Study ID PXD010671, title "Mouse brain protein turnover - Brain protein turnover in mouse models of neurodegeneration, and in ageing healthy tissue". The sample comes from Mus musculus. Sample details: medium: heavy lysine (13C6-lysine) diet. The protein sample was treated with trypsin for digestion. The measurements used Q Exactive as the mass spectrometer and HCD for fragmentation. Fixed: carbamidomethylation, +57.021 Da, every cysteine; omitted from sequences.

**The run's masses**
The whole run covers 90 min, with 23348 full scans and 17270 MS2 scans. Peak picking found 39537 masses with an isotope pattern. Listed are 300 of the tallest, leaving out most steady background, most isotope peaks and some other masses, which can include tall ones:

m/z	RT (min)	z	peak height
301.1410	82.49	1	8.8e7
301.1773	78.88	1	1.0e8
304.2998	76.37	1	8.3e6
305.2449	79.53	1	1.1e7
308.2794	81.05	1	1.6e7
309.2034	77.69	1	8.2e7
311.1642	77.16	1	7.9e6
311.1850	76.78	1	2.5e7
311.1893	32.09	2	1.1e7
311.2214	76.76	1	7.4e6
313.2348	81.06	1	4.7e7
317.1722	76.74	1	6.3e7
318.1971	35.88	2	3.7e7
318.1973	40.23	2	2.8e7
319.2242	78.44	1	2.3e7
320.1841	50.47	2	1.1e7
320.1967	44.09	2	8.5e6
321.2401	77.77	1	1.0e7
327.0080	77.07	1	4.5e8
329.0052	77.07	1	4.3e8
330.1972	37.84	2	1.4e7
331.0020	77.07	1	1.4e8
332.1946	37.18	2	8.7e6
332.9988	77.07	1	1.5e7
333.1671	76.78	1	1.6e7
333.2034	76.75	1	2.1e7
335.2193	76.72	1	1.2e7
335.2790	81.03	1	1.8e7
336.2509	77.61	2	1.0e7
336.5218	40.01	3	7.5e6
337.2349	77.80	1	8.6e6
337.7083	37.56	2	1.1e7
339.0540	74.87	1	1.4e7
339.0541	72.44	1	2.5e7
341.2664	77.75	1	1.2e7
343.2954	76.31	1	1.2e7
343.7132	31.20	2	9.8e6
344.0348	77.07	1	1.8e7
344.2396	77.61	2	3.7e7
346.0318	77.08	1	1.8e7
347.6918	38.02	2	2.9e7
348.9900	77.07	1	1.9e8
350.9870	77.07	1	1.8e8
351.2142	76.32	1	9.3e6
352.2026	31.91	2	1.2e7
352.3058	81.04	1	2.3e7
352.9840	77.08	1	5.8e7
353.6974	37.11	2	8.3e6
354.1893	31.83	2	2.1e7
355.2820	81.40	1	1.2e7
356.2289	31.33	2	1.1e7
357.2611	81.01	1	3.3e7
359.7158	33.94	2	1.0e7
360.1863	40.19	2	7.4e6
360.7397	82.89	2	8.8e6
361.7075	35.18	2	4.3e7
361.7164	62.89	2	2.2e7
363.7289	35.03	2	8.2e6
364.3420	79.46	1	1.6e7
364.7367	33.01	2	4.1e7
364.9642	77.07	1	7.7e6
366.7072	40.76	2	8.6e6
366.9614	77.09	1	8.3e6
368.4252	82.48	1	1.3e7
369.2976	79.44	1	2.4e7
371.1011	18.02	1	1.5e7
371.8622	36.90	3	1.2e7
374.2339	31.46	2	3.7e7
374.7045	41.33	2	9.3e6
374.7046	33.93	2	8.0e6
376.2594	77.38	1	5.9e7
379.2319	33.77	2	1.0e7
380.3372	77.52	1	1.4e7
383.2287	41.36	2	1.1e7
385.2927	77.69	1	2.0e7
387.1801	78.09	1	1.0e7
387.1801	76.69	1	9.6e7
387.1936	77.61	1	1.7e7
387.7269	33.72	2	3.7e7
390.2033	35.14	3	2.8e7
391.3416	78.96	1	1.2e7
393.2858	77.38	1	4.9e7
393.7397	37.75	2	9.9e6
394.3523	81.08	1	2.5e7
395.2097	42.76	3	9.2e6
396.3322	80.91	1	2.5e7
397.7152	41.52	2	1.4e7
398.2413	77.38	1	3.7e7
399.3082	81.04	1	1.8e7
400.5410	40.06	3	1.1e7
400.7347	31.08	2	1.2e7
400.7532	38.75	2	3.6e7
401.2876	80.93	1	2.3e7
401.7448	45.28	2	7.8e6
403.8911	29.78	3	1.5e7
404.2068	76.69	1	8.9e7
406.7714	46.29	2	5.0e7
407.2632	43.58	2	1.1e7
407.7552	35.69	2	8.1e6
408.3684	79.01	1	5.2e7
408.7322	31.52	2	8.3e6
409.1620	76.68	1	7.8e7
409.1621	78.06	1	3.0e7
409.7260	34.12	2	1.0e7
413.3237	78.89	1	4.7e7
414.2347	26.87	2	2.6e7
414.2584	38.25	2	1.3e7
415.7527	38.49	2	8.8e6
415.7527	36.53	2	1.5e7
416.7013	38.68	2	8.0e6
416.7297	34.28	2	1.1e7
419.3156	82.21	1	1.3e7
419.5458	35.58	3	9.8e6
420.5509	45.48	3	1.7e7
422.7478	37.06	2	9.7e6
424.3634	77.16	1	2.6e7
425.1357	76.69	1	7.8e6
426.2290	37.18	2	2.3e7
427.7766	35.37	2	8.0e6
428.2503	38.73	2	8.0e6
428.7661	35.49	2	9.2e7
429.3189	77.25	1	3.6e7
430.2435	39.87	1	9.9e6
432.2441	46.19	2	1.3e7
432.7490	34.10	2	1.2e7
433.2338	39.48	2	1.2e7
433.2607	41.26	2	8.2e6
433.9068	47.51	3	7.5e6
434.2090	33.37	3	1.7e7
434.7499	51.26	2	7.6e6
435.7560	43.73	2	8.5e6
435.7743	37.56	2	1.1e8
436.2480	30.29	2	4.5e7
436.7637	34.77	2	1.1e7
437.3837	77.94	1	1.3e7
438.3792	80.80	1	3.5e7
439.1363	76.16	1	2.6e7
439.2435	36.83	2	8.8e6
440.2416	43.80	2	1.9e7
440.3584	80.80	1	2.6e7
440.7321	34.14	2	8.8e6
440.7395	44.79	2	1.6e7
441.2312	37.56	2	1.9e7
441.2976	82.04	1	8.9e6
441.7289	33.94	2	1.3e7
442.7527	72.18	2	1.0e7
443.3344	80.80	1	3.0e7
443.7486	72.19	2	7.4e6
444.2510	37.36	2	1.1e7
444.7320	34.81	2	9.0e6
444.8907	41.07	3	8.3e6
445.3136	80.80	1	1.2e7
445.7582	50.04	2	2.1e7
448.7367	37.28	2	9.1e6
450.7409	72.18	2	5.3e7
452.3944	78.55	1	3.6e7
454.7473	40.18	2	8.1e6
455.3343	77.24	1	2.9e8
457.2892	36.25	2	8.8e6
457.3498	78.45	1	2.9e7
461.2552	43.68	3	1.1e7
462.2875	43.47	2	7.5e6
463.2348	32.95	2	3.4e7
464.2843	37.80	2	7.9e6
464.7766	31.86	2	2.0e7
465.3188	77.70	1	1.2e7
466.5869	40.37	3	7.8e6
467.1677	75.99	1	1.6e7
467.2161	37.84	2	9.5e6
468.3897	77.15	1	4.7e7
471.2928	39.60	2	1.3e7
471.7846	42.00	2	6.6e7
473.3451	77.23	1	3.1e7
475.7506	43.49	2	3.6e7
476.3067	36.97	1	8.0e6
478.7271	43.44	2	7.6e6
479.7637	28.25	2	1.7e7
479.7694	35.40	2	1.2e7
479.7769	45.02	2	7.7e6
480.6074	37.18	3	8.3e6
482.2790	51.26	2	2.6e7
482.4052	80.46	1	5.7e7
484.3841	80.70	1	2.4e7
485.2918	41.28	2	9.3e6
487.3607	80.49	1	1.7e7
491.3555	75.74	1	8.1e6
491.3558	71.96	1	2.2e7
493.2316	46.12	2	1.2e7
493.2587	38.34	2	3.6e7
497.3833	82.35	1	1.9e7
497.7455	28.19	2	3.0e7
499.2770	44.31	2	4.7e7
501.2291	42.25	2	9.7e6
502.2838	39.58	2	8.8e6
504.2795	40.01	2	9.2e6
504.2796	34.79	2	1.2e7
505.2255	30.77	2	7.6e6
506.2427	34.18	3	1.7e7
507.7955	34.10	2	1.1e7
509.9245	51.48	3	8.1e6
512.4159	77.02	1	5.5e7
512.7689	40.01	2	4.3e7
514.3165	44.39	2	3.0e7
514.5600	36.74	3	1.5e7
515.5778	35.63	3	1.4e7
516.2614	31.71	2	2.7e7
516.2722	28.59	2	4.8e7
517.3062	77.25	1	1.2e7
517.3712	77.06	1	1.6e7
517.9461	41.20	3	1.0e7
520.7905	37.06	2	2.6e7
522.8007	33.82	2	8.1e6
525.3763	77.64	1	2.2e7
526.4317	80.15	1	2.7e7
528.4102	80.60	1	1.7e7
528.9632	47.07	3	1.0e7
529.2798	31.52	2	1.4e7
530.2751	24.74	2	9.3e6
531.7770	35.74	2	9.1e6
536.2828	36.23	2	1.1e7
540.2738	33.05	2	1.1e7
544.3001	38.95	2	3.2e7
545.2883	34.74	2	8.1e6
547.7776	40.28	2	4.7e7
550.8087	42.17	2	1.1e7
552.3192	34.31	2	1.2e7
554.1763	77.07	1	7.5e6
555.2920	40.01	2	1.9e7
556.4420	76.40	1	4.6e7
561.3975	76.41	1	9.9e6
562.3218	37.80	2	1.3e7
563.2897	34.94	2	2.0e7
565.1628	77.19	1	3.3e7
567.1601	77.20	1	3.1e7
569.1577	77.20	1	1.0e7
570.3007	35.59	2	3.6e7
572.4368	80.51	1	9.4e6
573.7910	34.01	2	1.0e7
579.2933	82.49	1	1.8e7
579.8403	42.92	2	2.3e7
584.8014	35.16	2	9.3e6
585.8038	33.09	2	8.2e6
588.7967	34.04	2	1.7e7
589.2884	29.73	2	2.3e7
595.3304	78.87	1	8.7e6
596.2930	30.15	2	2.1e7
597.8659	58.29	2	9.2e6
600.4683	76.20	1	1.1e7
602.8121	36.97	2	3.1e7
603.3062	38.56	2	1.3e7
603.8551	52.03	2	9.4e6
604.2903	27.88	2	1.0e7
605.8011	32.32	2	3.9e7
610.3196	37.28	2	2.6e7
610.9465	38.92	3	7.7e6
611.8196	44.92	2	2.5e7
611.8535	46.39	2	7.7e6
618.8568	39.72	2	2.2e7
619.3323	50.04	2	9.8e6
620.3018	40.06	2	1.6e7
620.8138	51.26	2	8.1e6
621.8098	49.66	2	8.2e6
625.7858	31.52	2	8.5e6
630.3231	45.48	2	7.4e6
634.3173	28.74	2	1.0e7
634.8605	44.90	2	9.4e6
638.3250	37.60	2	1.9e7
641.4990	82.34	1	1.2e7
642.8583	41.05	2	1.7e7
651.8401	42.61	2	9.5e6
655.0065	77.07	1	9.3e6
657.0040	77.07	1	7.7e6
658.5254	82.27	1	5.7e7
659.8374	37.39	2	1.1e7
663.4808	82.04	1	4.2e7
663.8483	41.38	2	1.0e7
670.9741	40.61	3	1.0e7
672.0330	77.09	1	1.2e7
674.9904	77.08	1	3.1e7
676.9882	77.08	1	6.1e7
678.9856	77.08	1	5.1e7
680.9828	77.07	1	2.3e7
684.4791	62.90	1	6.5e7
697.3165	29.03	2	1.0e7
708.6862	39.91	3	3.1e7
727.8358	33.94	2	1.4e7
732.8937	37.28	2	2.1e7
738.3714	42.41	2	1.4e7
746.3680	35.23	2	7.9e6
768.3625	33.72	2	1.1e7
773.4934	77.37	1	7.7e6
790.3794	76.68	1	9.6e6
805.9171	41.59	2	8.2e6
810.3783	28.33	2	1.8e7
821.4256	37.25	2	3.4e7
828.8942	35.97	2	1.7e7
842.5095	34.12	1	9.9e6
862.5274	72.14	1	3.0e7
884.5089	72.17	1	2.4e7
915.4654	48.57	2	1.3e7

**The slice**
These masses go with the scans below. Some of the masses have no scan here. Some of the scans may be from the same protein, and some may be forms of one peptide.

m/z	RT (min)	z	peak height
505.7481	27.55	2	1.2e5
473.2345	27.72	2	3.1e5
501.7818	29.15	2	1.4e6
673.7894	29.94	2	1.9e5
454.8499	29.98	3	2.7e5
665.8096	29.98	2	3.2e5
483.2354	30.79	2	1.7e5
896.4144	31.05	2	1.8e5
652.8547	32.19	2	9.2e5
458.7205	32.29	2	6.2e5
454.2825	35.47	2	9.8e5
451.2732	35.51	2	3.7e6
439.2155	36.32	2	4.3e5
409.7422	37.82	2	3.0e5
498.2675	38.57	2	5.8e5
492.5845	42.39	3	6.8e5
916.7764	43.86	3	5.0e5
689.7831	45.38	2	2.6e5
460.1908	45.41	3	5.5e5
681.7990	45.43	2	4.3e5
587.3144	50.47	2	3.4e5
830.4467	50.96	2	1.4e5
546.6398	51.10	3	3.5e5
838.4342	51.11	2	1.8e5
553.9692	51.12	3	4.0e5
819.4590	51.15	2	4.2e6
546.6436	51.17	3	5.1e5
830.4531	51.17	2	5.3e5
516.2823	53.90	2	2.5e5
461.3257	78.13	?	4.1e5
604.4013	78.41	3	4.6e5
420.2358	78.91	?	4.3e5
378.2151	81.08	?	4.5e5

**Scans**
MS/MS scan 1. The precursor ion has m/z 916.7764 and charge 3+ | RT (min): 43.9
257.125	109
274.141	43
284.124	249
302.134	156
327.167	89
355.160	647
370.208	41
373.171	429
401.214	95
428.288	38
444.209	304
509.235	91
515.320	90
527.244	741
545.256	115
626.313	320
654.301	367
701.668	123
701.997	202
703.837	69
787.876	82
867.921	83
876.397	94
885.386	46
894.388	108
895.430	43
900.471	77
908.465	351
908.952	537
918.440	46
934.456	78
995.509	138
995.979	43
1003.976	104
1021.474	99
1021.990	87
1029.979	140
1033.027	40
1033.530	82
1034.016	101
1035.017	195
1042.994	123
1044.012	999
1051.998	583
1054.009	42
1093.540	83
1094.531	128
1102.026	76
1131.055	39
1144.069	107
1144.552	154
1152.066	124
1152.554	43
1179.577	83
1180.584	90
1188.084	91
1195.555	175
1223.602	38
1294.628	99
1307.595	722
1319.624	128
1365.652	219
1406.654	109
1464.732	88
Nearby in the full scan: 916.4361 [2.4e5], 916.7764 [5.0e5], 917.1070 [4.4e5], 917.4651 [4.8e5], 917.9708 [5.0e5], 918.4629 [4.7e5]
Top candidate: TIGSTYM[+15.9949]AATGLSAVPSQEHAQEPER via the M+1 peak
Chance of being right: 60%
Protein: Adenylate cyclase type 2 (Adcy2, Q80TL1), if the peptide is right
Assignments:
- y3, 401.214
- y11^2, 654.301
- y12^2, 703.837
- y16^2, 867.921
- b9-H2O, 894.388
- y17^2, 918.440
- y20-H2O^2, 1054.009
- y11, 1307.595
- y12, 1406.654

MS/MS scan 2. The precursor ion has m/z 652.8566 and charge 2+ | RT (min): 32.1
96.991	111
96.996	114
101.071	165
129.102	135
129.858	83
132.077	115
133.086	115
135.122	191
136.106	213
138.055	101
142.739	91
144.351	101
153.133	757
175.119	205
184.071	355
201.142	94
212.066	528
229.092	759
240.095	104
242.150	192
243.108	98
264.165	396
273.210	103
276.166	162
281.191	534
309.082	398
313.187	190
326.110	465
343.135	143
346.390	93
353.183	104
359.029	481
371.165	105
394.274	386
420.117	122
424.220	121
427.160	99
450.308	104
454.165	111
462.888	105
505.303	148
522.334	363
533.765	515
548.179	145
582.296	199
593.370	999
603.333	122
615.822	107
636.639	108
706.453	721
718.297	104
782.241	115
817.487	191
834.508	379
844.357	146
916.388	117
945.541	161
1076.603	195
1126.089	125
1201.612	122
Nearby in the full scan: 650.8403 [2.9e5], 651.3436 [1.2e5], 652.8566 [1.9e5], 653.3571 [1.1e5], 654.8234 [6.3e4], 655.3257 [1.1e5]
Top candidate: NNNQQLAQLQK[+6.0201]
Chance of being right: 99%
Protein: Nck-associated protein 1 (Nckap1, P28660)
Assignments:
- imm. Q, 101.071
- y1-H2O, 135.122
- y1-NH3, 136.106
- y1, 153.133
- b2-NH3, 212.066
- b2, 229.092
- int(QL), 242.150
- int(NQ), 243.108
- y2-NH3, 264.165
- y2, 281.191
- int(QLA), 313.187
- b3-NH3, 326.110
- b3, 343.135
- int(NQQ), 371.165
- y3, 394.274
- b4-NH3, 454.165
- y4-NH3, 505.303
- y4, 522.334
- y5, 593.370
- y6, 706.453
- y7-NH3, 817.487
- y7, 834.508
- y8-NH3, 945.541
- y9, 1076.603

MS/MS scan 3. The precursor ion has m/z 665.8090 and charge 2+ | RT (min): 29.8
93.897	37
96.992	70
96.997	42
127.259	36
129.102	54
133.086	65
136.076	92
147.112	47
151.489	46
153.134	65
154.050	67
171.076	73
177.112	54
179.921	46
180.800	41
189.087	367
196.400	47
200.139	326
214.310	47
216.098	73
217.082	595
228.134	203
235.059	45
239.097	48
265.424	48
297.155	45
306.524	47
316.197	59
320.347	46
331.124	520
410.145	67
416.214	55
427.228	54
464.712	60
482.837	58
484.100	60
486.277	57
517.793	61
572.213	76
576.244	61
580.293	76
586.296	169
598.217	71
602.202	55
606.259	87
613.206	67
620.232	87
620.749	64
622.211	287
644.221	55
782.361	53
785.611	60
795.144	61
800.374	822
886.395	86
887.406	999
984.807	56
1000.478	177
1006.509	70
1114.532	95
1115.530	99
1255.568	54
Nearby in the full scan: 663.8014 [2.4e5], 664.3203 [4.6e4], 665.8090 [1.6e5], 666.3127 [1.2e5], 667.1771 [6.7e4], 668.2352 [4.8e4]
Top candidate: SENISPEEEYK[+6.0201]
Chance of being right: 99%
Protein: Nck-associated protein 1 (Nckap1, P28660)
Assignments:
- imm. Y, 136.076
- y1, 153.134
- a2, 189.087
- int(NI-CO), 200.139
- b2, 217.082
- int(NI), 228.134
- y2, 316.197
- b3, 331.124
- y3-H2O, 427.228
- y6-H2O, 782.361
- y6, 800.374
- y7, 887.406
- y8, 1000.478
- y9, 1114.532
- y9 isotope, 1115.530

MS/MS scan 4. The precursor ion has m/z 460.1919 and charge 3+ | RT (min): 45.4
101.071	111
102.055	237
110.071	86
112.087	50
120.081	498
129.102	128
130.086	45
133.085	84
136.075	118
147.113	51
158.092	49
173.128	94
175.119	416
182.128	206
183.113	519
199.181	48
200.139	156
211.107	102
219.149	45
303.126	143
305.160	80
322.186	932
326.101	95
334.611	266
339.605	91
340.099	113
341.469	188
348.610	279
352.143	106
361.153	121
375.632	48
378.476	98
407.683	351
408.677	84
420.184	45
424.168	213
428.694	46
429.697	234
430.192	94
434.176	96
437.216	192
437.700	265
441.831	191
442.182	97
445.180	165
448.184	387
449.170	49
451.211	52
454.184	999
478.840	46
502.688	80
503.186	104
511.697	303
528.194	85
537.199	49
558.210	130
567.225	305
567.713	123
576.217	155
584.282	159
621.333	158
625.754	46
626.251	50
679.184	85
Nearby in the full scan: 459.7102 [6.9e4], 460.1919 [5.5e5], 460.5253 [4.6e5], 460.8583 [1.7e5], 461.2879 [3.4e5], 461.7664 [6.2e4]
Top candidate: QVEDGEVFDFR and a calcium ion in place of two protons (+37.947 Da), position not fixed by the fragments
Chance of being right: 90%
Protein: Nck-associated protein 1 (Nckap1, P28660)
Assignments:
- a1, 101.071
- imm. E, 102.055
- imm. R-NH3, 112.087
- imm. F, 120.081
- y1-NH3, 158.092
- y1, 175.119
- a2, 200.139
- b2-NH3, 211.107
- y2-NH3, 305.160
- y2, 322.186
- y8^3, 341.469
- y3-NH3, 420.184
- y3, 437.216
- y7-H2O^2, 445.180
- y7^2, 454.184
- y8-H2O^2, 502.688
- y8-NH3^2, 503.186
- y8^2, 511.697
- y9^2, 576.217
- y4, 584.282
- y10^2, 625.754
- y10^2 isotope, 626.251
- b6-NH3, 679.184

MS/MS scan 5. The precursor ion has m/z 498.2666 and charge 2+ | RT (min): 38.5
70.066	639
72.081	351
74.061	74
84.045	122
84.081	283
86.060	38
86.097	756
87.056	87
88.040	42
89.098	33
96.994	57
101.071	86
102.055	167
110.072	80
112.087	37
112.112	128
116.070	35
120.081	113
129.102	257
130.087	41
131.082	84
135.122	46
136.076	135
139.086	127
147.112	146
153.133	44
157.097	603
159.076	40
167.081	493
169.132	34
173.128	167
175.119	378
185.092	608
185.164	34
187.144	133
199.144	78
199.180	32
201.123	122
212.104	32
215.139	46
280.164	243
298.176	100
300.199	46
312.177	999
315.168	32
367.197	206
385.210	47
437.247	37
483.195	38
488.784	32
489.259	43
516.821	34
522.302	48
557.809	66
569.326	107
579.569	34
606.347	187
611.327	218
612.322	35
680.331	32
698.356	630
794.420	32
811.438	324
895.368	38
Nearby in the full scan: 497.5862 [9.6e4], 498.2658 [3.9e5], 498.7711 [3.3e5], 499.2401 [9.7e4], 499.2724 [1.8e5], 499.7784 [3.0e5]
Top candidate: [+26.0157]-ASLSLADHR
Chance of being right: 80%
Protein: Nck-associated protein 1 (Nckap1, P28660), if the peptide is right
Assignments:
- a1, 70.066
- imm. L/I, 86.097
- imm. D, 88.040
- imm. H, 110.072
- imm. R-NH3, 112.087
- a2, 157.097
- b2-H2O, 167.081
- int(SL-CO), 173.128
- y1, 175.119
- b2, 185.092
- int(SL), 201.123
- b3-H2O, 280.164
- b3, 298.176
- y2, 312.177
- b4-H2O, 367.197
- b4, 385.210
- p-H2O^2, 489.259
- b6, 569.326
- y5, 611.327
- y6, 698.356
- y7-NH3, 794.420
- y7, 811.438

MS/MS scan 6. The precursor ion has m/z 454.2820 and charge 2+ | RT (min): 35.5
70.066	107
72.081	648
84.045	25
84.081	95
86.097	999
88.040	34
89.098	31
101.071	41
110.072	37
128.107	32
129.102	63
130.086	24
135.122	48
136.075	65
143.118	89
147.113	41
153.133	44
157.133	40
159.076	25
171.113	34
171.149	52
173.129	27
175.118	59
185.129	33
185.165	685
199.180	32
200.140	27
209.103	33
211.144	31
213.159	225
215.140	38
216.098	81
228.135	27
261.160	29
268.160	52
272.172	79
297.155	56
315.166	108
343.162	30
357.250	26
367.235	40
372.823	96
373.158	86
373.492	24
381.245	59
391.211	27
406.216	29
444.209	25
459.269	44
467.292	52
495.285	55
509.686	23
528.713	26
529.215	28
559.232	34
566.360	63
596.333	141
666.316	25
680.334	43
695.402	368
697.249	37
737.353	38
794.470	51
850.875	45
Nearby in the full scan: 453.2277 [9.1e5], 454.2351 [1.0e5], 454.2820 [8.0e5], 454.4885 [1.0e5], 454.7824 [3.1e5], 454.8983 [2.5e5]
Top candidate: LVVTNLDK[+6.0201]
Chance of being right: 99%
Protein: Nck-associated protein 1 (Nckap1, P28660)
Assignments:
- imm. V, 72.081
- imm. L/I, 86.097
- imm. D, 88.040
- y1-H2O, 135.122
- y1, 153.133
- a2, 185.165
- int(NL-CO), 200.140
- b2, 213.159
- int(TN), 216.098
- int(NL), 228.135
- y2, 268.160
- int(VTN-H2O), 297.155
- int(VTN), 315.166
- int(NLD), 343.162
- y3, 381.245
- int(TNLD), 444.209
- y4, 495.285
- y5, 596.333
- y6, 695.402
- y7, 794.470

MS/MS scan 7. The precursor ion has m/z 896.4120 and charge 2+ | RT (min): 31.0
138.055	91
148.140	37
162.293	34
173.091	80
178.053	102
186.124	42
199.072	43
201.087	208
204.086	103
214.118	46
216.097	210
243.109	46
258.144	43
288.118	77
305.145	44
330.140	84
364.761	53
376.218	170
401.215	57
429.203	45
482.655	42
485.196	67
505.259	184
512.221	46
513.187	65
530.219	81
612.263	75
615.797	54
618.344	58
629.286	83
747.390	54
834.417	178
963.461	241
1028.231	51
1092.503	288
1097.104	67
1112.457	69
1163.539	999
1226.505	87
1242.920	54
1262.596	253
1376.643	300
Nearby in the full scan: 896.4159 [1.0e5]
Top candidate: AESQNVAEESELETQK
Chance of being right: 99%
Protein: WD repeat-containing protein 44 (Wdr44, Q6NVE8)
Assignments:
- a2, 173.091
- int(NV-CO), 186.124
- b2, 201.087
- int(NV), 214.118
- int(SQ), 216.097
- int(QN), 243.109
- y2-NH3, 258.144
- b3, 288.118
- int(SQN), 330.140
- y3, 376.218
- y4, 505.259
- b5-NH3, 513.187
- b5, 530.219
- b6-NH3, 612.263
- y5, 618.344
- b6, 629.286
- y6, 747.390
- y7, 834.417
- y8, 963.461
- y9, 1092.503
- y10, 1163.539
- y11, 1262.596
- y12, 1376.643

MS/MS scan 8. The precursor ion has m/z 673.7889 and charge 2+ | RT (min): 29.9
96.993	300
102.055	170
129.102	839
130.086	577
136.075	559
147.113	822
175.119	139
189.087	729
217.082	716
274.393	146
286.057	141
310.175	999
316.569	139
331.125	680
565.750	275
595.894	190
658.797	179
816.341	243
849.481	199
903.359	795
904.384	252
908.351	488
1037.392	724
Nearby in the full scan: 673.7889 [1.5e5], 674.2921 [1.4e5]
Compared with scan 3, this peptide measures about 15.96 Da heavier. Recurring here: that scan's b2 and b3. Moved by the same mass: that scan's y6 to 816.341, y7 to 903.359.
Top candidate: SENISPEEEYK with a sodium ion in place of a proton (+21.982 Da); the site is not settled
Chance of being right: 90%
Protein: Nck-associated protein 1 (Nckap1, P28660)
Assignments:
- imm. E, 102.055
- y1-H2O, 129.102
- y1-NH3, 130.086
- imm. Y, 136.075
- y1, 147.113
- a2, 189.087
- b2, 217.082
- y2, 310.175
- b3, 331.125
- y9^2, 565.750
- y6, 816.341
- y7, 903.359
- b8, 908.351
- b9, 1037.392

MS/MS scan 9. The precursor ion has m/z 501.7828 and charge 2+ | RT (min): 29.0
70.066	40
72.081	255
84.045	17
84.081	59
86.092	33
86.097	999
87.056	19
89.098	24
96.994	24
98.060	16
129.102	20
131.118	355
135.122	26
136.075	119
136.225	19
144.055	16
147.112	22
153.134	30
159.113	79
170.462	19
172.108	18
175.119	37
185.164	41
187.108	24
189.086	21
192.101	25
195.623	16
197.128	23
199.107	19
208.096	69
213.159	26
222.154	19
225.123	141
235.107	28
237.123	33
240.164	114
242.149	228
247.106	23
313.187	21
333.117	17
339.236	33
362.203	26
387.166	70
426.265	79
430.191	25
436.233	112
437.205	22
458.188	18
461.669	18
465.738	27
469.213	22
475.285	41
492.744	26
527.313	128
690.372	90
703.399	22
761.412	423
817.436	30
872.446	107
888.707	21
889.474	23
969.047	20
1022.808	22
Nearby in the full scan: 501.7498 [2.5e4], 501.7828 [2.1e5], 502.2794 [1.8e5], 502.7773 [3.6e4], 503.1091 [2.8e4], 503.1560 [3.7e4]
Top candidate: LQAYTSVSK[+6.0201]
Chance of being right: 99%
Protein: Nck-associated protein 1 (Nckap1, P28660) (or a close relative)
Assignments:
- imm. V, 72.081
- imm. Q-NH3, 84.045
- imm. L/I, 86.097
- y1-H2O, 135.122
- imm. Y, 136.075
- y1, 153.134
- int(SV-CO), 159.113
- int(SV), 187.108
- int(TS), 189.086
- y2-H2O, 222.154
- b2-NH3, 225.123
- int(AY), 235.107
- y2, 240.164
- b2, 242.149
- b3, 313.187
- y3, 339.236
- y4, 426.265
- y8-H2O^2, 436.233
- y5, 527.313
- y6, 690.372
- y7, 761.412
- y8-NH3, 872.446
- y8, 889.474

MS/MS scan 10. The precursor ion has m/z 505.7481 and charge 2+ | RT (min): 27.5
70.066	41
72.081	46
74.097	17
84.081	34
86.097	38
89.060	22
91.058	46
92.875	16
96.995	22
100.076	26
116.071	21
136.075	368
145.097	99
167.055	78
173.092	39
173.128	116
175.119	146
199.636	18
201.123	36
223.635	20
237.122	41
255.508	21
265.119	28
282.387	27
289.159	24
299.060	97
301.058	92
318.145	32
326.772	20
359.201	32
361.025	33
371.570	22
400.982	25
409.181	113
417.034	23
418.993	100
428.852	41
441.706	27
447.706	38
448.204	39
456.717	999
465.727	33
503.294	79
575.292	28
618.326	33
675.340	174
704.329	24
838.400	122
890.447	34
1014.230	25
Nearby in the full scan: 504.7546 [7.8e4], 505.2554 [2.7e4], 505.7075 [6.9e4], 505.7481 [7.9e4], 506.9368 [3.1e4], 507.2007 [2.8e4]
Top candidate: ATYGDTINR
Chance of being right: 99%
Protein: Sorting nexin-13 (Snx13, Q6PHS6)
Assignments:
- imm. L/I, 86.097
- imm. Y, 136.075
- a2, 145.097
- b2, 173.092
- y1, 175.119
- y2, 289.159
- b3-H2O, 318.145
- y4, 503.294
- y5, 618.326
- y6, 675.340
- b7-H2O, 704.329
- y7, 838.400

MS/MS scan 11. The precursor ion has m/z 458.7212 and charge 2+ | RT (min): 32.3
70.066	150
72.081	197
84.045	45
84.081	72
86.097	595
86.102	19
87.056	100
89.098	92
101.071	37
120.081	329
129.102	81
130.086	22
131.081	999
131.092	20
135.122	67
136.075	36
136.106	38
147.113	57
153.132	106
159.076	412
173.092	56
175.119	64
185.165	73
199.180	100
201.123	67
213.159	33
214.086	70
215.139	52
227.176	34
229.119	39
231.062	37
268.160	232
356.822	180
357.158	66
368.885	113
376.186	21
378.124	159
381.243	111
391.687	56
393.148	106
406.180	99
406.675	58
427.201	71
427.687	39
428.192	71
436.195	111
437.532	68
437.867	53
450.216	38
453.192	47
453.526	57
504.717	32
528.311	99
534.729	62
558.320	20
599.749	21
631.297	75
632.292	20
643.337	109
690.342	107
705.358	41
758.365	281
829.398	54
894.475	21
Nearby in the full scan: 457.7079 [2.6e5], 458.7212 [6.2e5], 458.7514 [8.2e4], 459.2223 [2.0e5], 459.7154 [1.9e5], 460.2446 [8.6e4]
Top candidate: SADDFIDK[+6.0201]
Chance of being right: 99%
Protein: Nck-associated protein 1 (Nckap1, P28660)
Assignments:
- imm. L/I, 86.097
- imm. F, 120.081
- a2, 131.081
- y1-H2O, 135.122
- y1-NH3, 136.106
- y1, 153.132
- b2, 159.076
- int(ID-CO), 201.123
- int(ID), 229.119
- int(DD), 231.062
- y2, 268.160
- int(DFI), 376.186
- y3, 381.243
- y4, 528.311
- y5, 643.337
- y6, 758.365
- y7, 829.398

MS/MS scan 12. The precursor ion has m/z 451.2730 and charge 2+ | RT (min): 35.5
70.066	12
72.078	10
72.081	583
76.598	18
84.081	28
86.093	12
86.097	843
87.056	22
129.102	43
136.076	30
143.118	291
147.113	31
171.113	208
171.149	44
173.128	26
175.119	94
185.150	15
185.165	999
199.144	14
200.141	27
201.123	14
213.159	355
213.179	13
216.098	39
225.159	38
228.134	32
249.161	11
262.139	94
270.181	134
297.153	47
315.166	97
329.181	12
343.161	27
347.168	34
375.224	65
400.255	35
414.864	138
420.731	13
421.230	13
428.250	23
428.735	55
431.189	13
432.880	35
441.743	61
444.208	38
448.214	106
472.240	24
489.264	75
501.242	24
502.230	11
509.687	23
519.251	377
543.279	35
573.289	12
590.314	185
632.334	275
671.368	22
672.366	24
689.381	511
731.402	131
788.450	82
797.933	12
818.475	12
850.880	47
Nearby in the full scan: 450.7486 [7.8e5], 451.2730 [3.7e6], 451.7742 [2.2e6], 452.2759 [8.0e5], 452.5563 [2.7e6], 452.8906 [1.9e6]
Against scan 6, this peptide measures about 6.02 Da lighter. The peaks in common include that scan's b2. Moved by the same mass: scan 6's y1 to 147.113, y2 to 262.139, y3 to 375.224, y4 to 489.264, y5 to 590.314.
Top candidate: LVVTNLDK
Chance of being right: 99%
Protein: Nck-associated protein 1 (Nckap1, P28660)
Assignments:
- imm. V, 72.081
- imm. K-NH3, 84.081
- imm. L/I, 86.097
- imm. N, 87.056
- y1-H2O, 129.102
- y1, 147.113
- int(VV-CO), 171.149
- int(VT-CO), 173.128
- a2, 185.165
- int(VV), 199.144
- int(NL-CO), 200.141
- int(VT), 201.123
- b2, 213.159
- int(TN), 216.098
- int(NL), 228.134
- y2, 262.139
- int(VTN-H2O), 297.153
- int(VTN), 315.166
- int(TNL), 329.181
- int(NLD), 343.161
- y3, 375.224
- int(VTNL), 428.250
- int(TNLD), 444.208
- y4-NH3, 472.240
- y4, 489.264
- y5-NH3, 573.289
- y5, 590.314
- y6-H2O, 671.368
- y6, 689.381
- y7, 788.450

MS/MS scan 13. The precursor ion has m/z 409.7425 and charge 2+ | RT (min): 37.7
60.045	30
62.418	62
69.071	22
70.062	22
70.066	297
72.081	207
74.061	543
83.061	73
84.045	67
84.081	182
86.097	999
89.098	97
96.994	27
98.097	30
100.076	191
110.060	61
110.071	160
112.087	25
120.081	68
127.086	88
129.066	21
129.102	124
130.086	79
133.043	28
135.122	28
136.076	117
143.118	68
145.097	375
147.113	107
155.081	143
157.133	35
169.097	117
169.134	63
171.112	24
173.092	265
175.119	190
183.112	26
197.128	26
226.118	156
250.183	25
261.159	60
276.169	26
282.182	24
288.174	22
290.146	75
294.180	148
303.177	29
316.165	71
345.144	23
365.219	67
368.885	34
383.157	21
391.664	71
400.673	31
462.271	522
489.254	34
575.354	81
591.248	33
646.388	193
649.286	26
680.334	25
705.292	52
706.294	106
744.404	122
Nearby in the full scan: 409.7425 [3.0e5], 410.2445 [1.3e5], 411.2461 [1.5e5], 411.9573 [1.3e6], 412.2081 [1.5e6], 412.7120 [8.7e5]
Top candidate: ATALPAFK
Chance of being right: 99%
Protein: Adenylate cyclase type 2 (Adcy2, Q80TL1)
Assignments:
- imm. P, 70.066
- imm. T, 74.061
- imm. K-NH3, 84.081
- imm. L/I, 86.097
- imm. F, 120.081
- y1-H2O, 129.102
- y1-NH3, 130.086
- a2, 145.097
- y1, 147.113
- b2-H2O, 155.081
- int(PA), 169.097
- b2, 173.092
- b3-H2O, 226.118
- y2-H2O, 276.169
- int(ALP), 282.182
- y2, 294.180
- int(PAF), 316.165
- y3, 365.219
- y4, 462.271
- y5, 575.354
- y6, 646.388

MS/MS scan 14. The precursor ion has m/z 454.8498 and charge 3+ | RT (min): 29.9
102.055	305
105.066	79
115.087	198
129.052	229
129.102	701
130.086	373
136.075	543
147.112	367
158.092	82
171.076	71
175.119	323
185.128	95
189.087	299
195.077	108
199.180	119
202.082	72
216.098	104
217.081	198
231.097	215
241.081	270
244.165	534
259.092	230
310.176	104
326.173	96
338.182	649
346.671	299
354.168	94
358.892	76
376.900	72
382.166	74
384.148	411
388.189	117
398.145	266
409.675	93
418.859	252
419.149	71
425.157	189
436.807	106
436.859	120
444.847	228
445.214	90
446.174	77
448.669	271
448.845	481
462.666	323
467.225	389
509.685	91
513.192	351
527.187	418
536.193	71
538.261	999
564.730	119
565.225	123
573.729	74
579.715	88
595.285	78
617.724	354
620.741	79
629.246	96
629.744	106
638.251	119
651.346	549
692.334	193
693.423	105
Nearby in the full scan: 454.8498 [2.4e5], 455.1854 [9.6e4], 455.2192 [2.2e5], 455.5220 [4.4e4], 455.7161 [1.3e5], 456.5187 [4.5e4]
Top candidate: SENISPEEEYK, carrying a calcium ion in place of two protons (+37.947 Da) at an undetermined site
Chance of being right: 30%
Protein: Nck-associated protein 1 (Nckap1, P28660), if the peptide is right
Assignments:
- imm. E, 102.055
- y1-H2O, 129.102
- y1-NH3, 130.086
- imm. Y, 136.075
- y1, 147.112
- a2, 189.087
- b2, 217.081
- y2, 310.176
- p-H2O^3, 448.845
- y9-H2O^2, 564.730
- y9-NH3^2, 565.225
- y9^2, 573.729
- y10-H2O^2, 629.246
- y10-NH3^2, 629.744
- y10^2, 638.251

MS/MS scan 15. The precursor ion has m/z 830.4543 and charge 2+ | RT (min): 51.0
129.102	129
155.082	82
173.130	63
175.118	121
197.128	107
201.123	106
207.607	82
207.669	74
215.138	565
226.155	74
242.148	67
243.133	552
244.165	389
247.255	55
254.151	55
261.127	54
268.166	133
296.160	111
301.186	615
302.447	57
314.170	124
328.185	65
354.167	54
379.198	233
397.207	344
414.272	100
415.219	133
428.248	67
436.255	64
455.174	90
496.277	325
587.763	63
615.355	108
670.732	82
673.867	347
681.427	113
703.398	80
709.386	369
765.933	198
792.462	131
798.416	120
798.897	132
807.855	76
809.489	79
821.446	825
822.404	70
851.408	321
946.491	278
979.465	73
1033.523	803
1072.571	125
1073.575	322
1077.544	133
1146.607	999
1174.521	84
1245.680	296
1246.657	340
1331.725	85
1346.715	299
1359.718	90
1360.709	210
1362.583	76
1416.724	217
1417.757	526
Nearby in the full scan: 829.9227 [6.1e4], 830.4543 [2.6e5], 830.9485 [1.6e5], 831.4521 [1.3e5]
Top candidate: ELATVLSDQPGLLGPK and a sodium ion in place of a proton (+21.982 Da), position not fixed by the fragments
Chance of being right: 90%
Protein: Nck-associated protein 1 (Nckap1, P28660)
Assignments:
- y1-H2O, 129.102
- int(PG), 155.082
- int(TV-CO), 173.130
- int(TV), 201.123
- a2, 215.138
- y2-H2O, 226.155
- b2, 243.133
- y2, 244.165
- int(PGL), 268.166
- b3-H2O, 296.160
- y3, 301.186
- b3, 314.170
- b4-H2O, 397.207
- y4, 414.272
- b4, 415.219
- b5-H2O, 496.277
- y13^2, 673.867
- y7, 681.427
- y14^2, 709.386
- y15^2, 765.933
- y8-NH3, 792.462
- y8, 809.489
- p-H2O^2, 821.446
- b8, 851.408
- y9, 946.491
- b9, 979.465
- y10, 1033.523
- y11, 1146.607
- y12, 1245.680
- y13, 1346.715
- b13, 1359.718
- b14, 1416.724
- y14, 1417.757

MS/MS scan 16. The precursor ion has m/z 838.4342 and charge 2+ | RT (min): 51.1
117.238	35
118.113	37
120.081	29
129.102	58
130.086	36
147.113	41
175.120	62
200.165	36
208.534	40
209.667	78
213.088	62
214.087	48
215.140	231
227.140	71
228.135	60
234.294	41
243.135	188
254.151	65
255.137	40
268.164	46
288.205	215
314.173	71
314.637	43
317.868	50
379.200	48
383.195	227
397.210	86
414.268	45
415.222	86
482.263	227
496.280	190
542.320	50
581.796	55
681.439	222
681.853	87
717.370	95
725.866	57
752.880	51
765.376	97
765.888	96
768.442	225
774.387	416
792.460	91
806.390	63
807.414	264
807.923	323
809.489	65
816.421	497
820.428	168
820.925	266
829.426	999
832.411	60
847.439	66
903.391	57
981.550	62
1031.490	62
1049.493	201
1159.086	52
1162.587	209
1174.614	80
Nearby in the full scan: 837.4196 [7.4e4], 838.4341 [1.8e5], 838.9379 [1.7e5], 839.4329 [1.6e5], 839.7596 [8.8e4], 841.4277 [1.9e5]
Compared with scan 15, the neutral mass is about 15.96 Da heavier. Shared peaks include scan 15's b2, b3, b4, y4, y7 and y8. Shifted by that mass, divided by the ion's charge: scan 15's y10 to 1049.493, y11 to 1162.587, y13^2 to 681.853, y14^2 to 717.370.
Top candidate: ELATVLSDQPGLLGPK with a calcium ion in place of two protons (+37.947 Da) (unlocalised)
Chance of being right: 90%
Protein: Nck-associated protein 1 (Nckap1, P28660)
Assignments:
- y1-H2O, 129.102
- y1-NH3, 130.086
- y1, 147.113
- a2, 215.140
- y2-NH3, 227.140
- b2, 243.135
- int(PGL), 268.164
- b3, 314.173
- b4-H2O, 397.210
- y4, 414.268
- b4, 415.222
- b5-H2O, 496.280
- y11^2, 581.796
- y7, 681.439
- y13^2, 681.853
- y14^2, 717.370
- y8-NH3, 792.460
- y8, 809.489
- p-H2O^2, 829.426
- y10-H2O, 1031.490
- y10, 1049.493
- y11, 1162.587

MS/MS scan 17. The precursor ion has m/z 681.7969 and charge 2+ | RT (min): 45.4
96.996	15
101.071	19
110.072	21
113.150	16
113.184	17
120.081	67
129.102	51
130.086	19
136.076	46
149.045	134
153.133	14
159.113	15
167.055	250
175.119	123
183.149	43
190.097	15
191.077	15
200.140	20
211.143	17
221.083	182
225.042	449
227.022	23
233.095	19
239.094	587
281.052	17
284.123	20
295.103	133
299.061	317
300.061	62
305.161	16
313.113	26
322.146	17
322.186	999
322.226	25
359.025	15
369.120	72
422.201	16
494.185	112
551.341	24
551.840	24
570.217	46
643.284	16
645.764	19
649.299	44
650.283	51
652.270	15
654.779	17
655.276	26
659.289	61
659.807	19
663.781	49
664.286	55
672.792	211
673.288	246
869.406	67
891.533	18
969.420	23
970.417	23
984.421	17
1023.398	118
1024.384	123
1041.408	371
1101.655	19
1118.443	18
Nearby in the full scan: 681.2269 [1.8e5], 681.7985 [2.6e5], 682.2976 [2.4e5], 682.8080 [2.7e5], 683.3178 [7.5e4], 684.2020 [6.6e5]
Top candidate: no confident match

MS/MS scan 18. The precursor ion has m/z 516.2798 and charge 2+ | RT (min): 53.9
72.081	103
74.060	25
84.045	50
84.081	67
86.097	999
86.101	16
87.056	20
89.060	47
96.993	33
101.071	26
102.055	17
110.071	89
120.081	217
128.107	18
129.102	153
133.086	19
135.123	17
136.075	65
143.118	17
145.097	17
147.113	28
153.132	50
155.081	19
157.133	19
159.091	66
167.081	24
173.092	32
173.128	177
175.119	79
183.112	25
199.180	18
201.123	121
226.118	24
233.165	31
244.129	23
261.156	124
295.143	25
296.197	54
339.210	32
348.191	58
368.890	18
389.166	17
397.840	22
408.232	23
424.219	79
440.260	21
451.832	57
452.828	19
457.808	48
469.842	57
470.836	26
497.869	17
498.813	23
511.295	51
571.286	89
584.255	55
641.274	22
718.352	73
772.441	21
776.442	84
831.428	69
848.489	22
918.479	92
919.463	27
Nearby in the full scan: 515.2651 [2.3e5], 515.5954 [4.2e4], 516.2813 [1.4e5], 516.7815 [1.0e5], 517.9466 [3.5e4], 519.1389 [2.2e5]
Top candidate: ISLFFYNK
Chance of being right: 99%
Protein: Adenylate cyclase type 2 (Adcy2, Q80TL1)
Assignments:
- imm. K-NH3, 84.081
- imm. L/I, 86.097
- imm. N, 87.056
- imm. F, 120.081
- y1-H2O, 129.102
- imm. Y, 136.075
- y1, 147.113
- a2, 173.128
- b2-H2O, 183.112
- b2, 201.123
- y2-NH3, 244.129
- y2, 261.156
- int(FF), 295.143
- b3-H2O, 296.197
- int(SLF), 348.191
- y3, 424.219
- y4, 571.286
- y5, 718.352
- y6, 831.428
- y7, 918.479

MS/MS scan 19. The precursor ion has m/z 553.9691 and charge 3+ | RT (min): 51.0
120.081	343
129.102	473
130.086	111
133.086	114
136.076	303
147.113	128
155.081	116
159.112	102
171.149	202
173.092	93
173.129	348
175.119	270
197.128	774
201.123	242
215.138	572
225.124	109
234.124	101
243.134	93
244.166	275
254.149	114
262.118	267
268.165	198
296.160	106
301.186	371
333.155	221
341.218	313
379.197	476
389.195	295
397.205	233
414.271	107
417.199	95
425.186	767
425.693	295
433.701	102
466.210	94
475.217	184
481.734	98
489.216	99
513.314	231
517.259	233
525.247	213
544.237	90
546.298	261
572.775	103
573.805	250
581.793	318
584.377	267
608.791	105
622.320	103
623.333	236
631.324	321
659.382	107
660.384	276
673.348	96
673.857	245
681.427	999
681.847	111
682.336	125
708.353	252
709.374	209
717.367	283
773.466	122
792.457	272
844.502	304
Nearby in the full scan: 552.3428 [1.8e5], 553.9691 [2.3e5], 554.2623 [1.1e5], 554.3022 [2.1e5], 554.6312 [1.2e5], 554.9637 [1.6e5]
The same neutral mass as scan 15, at another charge and at about the same time. The peaks in common include that scan's b2, y2, y3, y4, y7, y13^2 and y14^2.
Top candidate: ELATVLSDQPGLLGPK plus a sodium ion in place of a proton (+21.982 Da), site not determined
Chance of being right: 90%
Protein: Nck-associated protein 1 (Nckap1, P28660)
Assignments:
- y1-H2O, 129.102
- y1-NH3, 130.086
- y1, 147.113
- a2, 215.138
- b2-H2O, 225.124
- b2, 243.134
- y2, 244.166
- int(PGL), 268.165
- b3-H2O, 296.160
- y3, 301.186
- y7^2, 341.218
- b4-H2O, 397.205
- y4, 414.271
- y10^2, 517.259
- y11^2, 573.805
- y6, 584.377
- y12^2, 623.333
- y13^2, 673.857
- y7, 681.427
- y14^2, 709.374
- y8-NH3, 792.457

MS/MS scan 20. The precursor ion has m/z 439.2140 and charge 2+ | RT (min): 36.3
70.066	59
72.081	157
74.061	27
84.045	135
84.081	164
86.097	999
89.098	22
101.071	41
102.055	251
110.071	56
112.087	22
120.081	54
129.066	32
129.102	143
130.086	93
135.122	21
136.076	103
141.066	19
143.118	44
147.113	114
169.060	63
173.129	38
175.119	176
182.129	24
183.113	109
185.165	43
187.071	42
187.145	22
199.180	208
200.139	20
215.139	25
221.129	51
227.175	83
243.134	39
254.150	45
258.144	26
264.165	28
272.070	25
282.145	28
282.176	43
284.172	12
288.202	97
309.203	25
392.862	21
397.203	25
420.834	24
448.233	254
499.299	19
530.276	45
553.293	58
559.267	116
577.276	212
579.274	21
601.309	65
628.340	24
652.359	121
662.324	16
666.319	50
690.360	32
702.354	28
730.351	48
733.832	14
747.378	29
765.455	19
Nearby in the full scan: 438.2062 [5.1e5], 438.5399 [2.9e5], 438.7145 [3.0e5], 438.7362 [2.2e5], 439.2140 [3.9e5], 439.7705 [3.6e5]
Top candidate: EGLECLR via the M+1 peak
Chance of being right: 99%
Protein: Adenylate cyclase type 2 (Adcy2, Q80TL1) (or a close relative)
Assignments:
- imm. E-H2O, 84.045
- imm. L/I, 86.097
- a1, 102.055
- imm. R-NH3, 112.087
- b2-H2O, 169.060
- y1, 175.119
- b2, 187.071
- int(LE-CO), 215.139
- int(LE), 243.134
- b3-H2O, 282.145
- y2, 288.202
- y3, 448.233
- y4-H2O, 559.267
- y4, 577.276
- y5, 690.360
- y6-NH3, 730.351
- y6, 747.378

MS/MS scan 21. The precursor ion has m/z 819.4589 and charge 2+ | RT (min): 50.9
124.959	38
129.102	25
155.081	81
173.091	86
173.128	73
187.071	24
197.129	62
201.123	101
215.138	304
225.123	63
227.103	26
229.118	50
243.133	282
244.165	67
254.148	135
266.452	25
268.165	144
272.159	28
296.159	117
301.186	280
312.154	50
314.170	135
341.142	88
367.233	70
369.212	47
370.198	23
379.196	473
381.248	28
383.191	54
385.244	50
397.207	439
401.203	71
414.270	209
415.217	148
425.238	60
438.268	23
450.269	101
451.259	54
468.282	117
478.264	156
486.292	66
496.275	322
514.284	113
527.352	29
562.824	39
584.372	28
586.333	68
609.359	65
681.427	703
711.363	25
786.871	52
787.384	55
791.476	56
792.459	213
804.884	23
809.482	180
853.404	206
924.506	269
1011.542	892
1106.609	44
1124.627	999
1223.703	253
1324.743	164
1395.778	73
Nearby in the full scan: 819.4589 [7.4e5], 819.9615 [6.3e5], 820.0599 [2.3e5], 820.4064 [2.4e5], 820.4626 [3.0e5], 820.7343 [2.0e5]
Against scan 19, this peptide measures about 21.98 Da lighter. The peaks in common include scan 19's b2, y2, y3, y4, y6 and y7.
Top candidate: ELATVLSDQPGLLGPK
Chance of being right: 99%
Protein: Nck-associated protein 1 (Nckap1, P28660)
Assignments:
- y1-H2O, 129.102
- int(PG), 155.081
- int(AT), 173.091
- int(TV-CO), 173.128
- int(TV), 201.123
- a2, 215.138
- b2-H2O, 225.123
- b2, 243.133
- y2, 244.165
- int(ATV-H2O), 254.148
- int(PGL), 268.165
- int(ATV), 272.159
- b3-H2O, 296.159
- y3, 301.186
- b3, 314.170
- int(DQP), 341.142
- int(PGLL), 381.248
- int(LATV), 385.244
- b4-H2O, 397.207
- y4, 414.270
- b4, 415.217
- int(PGLLG), 438.268
- a5, 486.292
- b5-H2O, 496.275
- b5, 514.284
- y5, 527.352
- y6, 584.372
- b6-H2O, 609.359
- y7, 681.427
- y8-NH3, 792.459
- y8, 809.482
- y9, 924.506
- y10, 1011.542
- y11-H2O, 1106.609
- y11, 1124.627
- y12, 1223.703
- y13, 1324.743
- y14, 1395.778

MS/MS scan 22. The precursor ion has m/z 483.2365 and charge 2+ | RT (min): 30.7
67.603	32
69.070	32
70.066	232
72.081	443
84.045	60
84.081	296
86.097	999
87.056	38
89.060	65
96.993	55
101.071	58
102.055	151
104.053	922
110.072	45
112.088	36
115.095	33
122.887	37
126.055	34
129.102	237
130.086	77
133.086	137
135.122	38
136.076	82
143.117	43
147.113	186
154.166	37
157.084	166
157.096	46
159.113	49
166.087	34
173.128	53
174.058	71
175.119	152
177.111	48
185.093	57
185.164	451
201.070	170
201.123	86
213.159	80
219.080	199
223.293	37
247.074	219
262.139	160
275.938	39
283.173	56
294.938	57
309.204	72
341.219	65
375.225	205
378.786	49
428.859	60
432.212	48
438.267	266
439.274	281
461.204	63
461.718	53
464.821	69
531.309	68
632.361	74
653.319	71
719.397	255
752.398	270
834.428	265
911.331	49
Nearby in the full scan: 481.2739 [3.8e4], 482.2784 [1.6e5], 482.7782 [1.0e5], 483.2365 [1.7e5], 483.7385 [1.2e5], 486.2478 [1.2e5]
Top candidate: MDSTGVLDK
Chance of being right: 99%
Protein: Adenylate cyclase type 2 (Adcy2, Q80TL1)
Assignments:
- imm. V, 72.081
- imm. K-NH3, 84.081
- imm. L/I, 86.097
- imm. M, 104.053
- y1-H2O, 129.102
- y1-NH3, 130.086
- y1, 147.113
- int(GV), 157.096
- int(VL-CO), 185.164
- int(VL), 213.159
- a2, 219.080
- b2, 247.074
- y2, 262.139
- y3, 375.225
- y5, 531.309
- y6, 632.361
- y7, 719.397
- y8, 834.428

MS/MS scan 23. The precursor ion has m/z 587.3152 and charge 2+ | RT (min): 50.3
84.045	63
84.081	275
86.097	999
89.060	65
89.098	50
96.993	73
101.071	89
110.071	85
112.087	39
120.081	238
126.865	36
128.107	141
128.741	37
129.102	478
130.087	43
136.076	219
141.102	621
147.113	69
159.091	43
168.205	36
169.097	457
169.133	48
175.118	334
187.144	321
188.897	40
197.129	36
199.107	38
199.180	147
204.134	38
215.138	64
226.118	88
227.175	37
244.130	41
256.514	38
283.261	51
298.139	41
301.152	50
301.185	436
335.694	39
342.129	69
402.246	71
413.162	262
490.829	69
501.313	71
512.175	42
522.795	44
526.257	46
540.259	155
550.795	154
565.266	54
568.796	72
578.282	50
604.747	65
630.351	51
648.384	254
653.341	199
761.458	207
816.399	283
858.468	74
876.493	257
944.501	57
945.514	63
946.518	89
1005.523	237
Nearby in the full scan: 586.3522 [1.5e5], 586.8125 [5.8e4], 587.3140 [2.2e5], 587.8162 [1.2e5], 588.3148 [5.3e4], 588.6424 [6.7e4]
Top candidate: [+26.0157]-AAEDLFVNIR
Chance of being right: 85%
Protein: Nck-associated protein 1 (Nckap1, P28660)
Assignments:
- imm. E-H2O, 84.045
- imm. L/I, 86.097
- imm. R-NH3, 112.087
- imm. F, 120.081
- a2, 141.102
- b2, 169.097
- y1, 175.118
- b3, 298.139
- y3, 402.246
- b4, 413.162
- y4, 501.313
- b5, 526.257
- y5, 648.384
- y6, 761.458
- y7-H2O, 858.468
- y7, 876.493
- y8, 1005.523

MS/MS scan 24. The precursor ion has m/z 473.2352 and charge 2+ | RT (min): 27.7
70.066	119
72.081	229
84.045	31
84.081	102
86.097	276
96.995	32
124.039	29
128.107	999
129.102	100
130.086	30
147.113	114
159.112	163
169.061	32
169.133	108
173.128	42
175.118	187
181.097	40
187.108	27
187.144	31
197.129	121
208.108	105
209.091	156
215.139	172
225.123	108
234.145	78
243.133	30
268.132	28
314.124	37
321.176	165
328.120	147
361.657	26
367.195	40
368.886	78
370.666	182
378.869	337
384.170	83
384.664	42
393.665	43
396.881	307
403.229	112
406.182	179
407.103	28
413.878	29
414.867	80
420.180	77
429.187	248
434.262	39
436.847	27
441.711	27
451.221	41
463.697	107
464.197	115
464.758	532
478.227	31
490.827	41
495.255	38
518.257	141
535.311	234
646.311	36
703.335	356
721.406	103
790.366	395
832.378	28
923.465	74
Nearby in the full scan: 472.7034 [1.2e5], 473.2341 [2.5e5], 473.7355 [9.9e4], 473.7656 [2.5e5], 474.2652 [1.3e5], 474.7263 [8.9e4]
Top candidate: no confident match

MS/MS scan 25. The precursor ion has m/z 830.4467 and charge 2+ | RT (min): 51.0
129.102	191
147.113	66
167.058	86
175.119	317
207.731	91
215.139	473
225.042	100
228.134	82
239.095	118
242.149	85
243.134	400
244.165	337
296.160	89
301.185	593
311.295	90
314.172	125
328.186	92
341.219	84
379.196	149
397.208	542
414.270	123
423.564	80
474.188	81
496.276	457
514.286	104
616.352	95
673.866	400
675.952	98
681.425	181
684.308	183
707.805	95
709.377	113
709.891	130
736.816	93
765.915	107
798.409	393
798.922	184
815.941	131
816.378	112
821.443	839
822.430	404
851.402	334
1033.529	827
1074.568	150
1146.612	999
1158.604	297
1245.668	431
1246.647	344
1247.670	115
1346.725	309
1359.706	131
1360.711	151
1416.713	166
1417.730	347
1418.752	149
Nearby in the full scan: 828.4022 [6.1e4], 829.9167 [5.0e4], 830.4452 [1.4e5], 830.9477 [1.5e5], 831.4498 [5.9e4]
Same neutral mass as scan 19, at another charge and at about the same time. Recurring here: that scan's b2, y1, y2, y3, y4, y7, y13^2 and y14^2.
Top candidate: ELATVLSDQPGLLGPK plus a sodium ion in place of a proton (+21.982 Da), site not determined
Chance of being right: 90%
Protein: Nck-associated protein 1 (Nckap1, P28660)
Assignments:
- y1-H2O, 129.102
- y1, 147.113
- a2, 215.139
- b2, 243.134
- y2, 244.165
- b3-H2O, 296.160
- y3, 301.185
- b3, 314.172
- int(GLLG), 341.219
- b4-H2O, 397.208
- y4, 414.270
- b5-H2O, 496.276
- b5, 514.286
- y13^2, 673.866
- y7, 681.425
- y14^2, 709.377
- y15^2, 765.915
- p-H2O^2, 821.443
- b8, 851.402
- y10, 1033.529
- y11, 1146.612
- y12, 1245.668
- b12, 1246.647
- y13, 1346.725
- b13, 1359.706
- b13 isotope, 1360.711
- b14, 1416.713

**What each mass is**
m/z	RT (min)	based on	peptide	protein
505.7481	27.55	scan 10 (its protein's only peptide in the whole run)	ATYGDTINR	Snx13 (rests on one peptide)
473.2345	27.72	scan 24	unassigned	-
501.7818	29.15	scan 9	LQAYTSVSK[+6.0201]	Nckap1 (or a close relative)
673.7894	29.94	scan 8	SENISPEEEYK with a sodium ion in place of a proton (+21.982 Da); the site is not settled	Nckap1
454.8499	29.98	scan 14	SENISPEEEYK with a calcium ion in place of two protons (+37.947 Da) (unlocalised) (only a guess)	Nckap1, if the peptide is right
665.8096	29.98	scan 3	SENISPEEEYK[+6.0201]	Nckap1
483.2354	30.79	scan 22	MDSTGVLDK	Adcy2
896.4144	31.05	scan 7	AESQNVAEESELETQK	Wdr44
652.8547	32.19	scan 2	NNNQQLAQLQK[+6.0201]	Nckap1
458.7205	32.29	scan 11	SADDFIDK[+6.0201]	Nckap1
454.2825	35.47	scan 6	LVVTNLDK[+6.0201]	Nckap1
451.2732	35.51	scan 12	LVVTNLDK	Nckap1
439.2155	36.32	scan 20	EGLECLR via the M+1 peak	Adcy2 (or a close relative)
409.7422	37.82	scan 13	ATALPAFK	Adcy2
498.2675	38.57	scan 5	[+26.0157]-ASLSLADHR (uncertain)	Nckap1, if the peptide is right
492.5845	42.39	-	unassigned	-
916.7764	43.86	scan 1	TIGSTYM[+15.9949]AATGLSAVPSQEHAQEPER via the M+1 peak (uncertain)	Adcy2, if the peptide is right
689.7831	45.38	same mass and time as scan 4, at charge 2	QVEDGEVFDFR, carrying a calcium ion in place of two protons (+37.947 Da) at an undetermined site	Nckap1
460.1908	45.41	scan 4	QVEDGEVFDFR and a calcium ion in place of two protons (+37.947 Da), position not fixed by the fragments	Nckap1
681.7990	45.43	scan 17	unassigned	-
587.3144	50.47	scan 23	[+26.0157]-AAEDLFVNIR	Nckap1
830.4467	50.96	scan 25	ELATVLSDQPGLLGPK + a sodium ion in place of a proton (+21.982 Da) (site open)	Nckap1
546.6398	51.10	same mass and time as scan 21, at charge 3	ELATVLSDQPGLLGPK	Nckap1
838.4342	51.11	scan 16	ELATVLSDQPGLLGPK, carrying a calcium ion in place of two protons (+37.947 Da) at an undetermined site	Nckap1
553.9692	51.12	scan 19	ELATVLSDQPGLLGPK plus a sodium ion in place of a proton (+21.982 Da), site not determined	Nckap1
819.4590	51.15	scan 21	ELATVLSDQPGLLGPK	Nckap1
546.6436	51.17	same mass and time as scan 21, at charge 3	ELATVLSDQPGLLGPK	Nckap1
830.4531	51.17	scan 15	ELATVLSDQPGLLGPK plus a sodium ion in place of a proton (+21.982 Da), site not determined	Nckap1
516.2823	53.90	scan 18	ISLFFYNK	Adcy2
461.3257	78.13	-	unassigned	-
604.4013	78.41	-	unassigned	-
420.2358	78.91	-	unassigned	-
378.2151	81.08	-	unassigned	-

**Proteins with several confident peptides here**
- Scans 2, 3, 4, 6, 8, 9, 11, 12, 15, 16, 19, 21, 23 and 25: 8 peptides of Nck-associated protein 1 (Nckap1, P28660). These scans cover residues 71-81, 306-315, 352-367, 396-403, 474-484, 493-501, 670-677 and 984-994 of its 1128 residues. 1 of the peptides could also come from a close relative. Scans 5 and 14 may belong here too.
- Scans 13, 18, 20 and 22: 4 peptides of Adenylate cyclase type 2 (Adcy2, Q80TL1). These scans cover residues 578-585, 593-600, 907-913 and 1030-1038 of its 1090 residues. 1 of the peptides could also come from a close relative. Scan 1 may belong here too.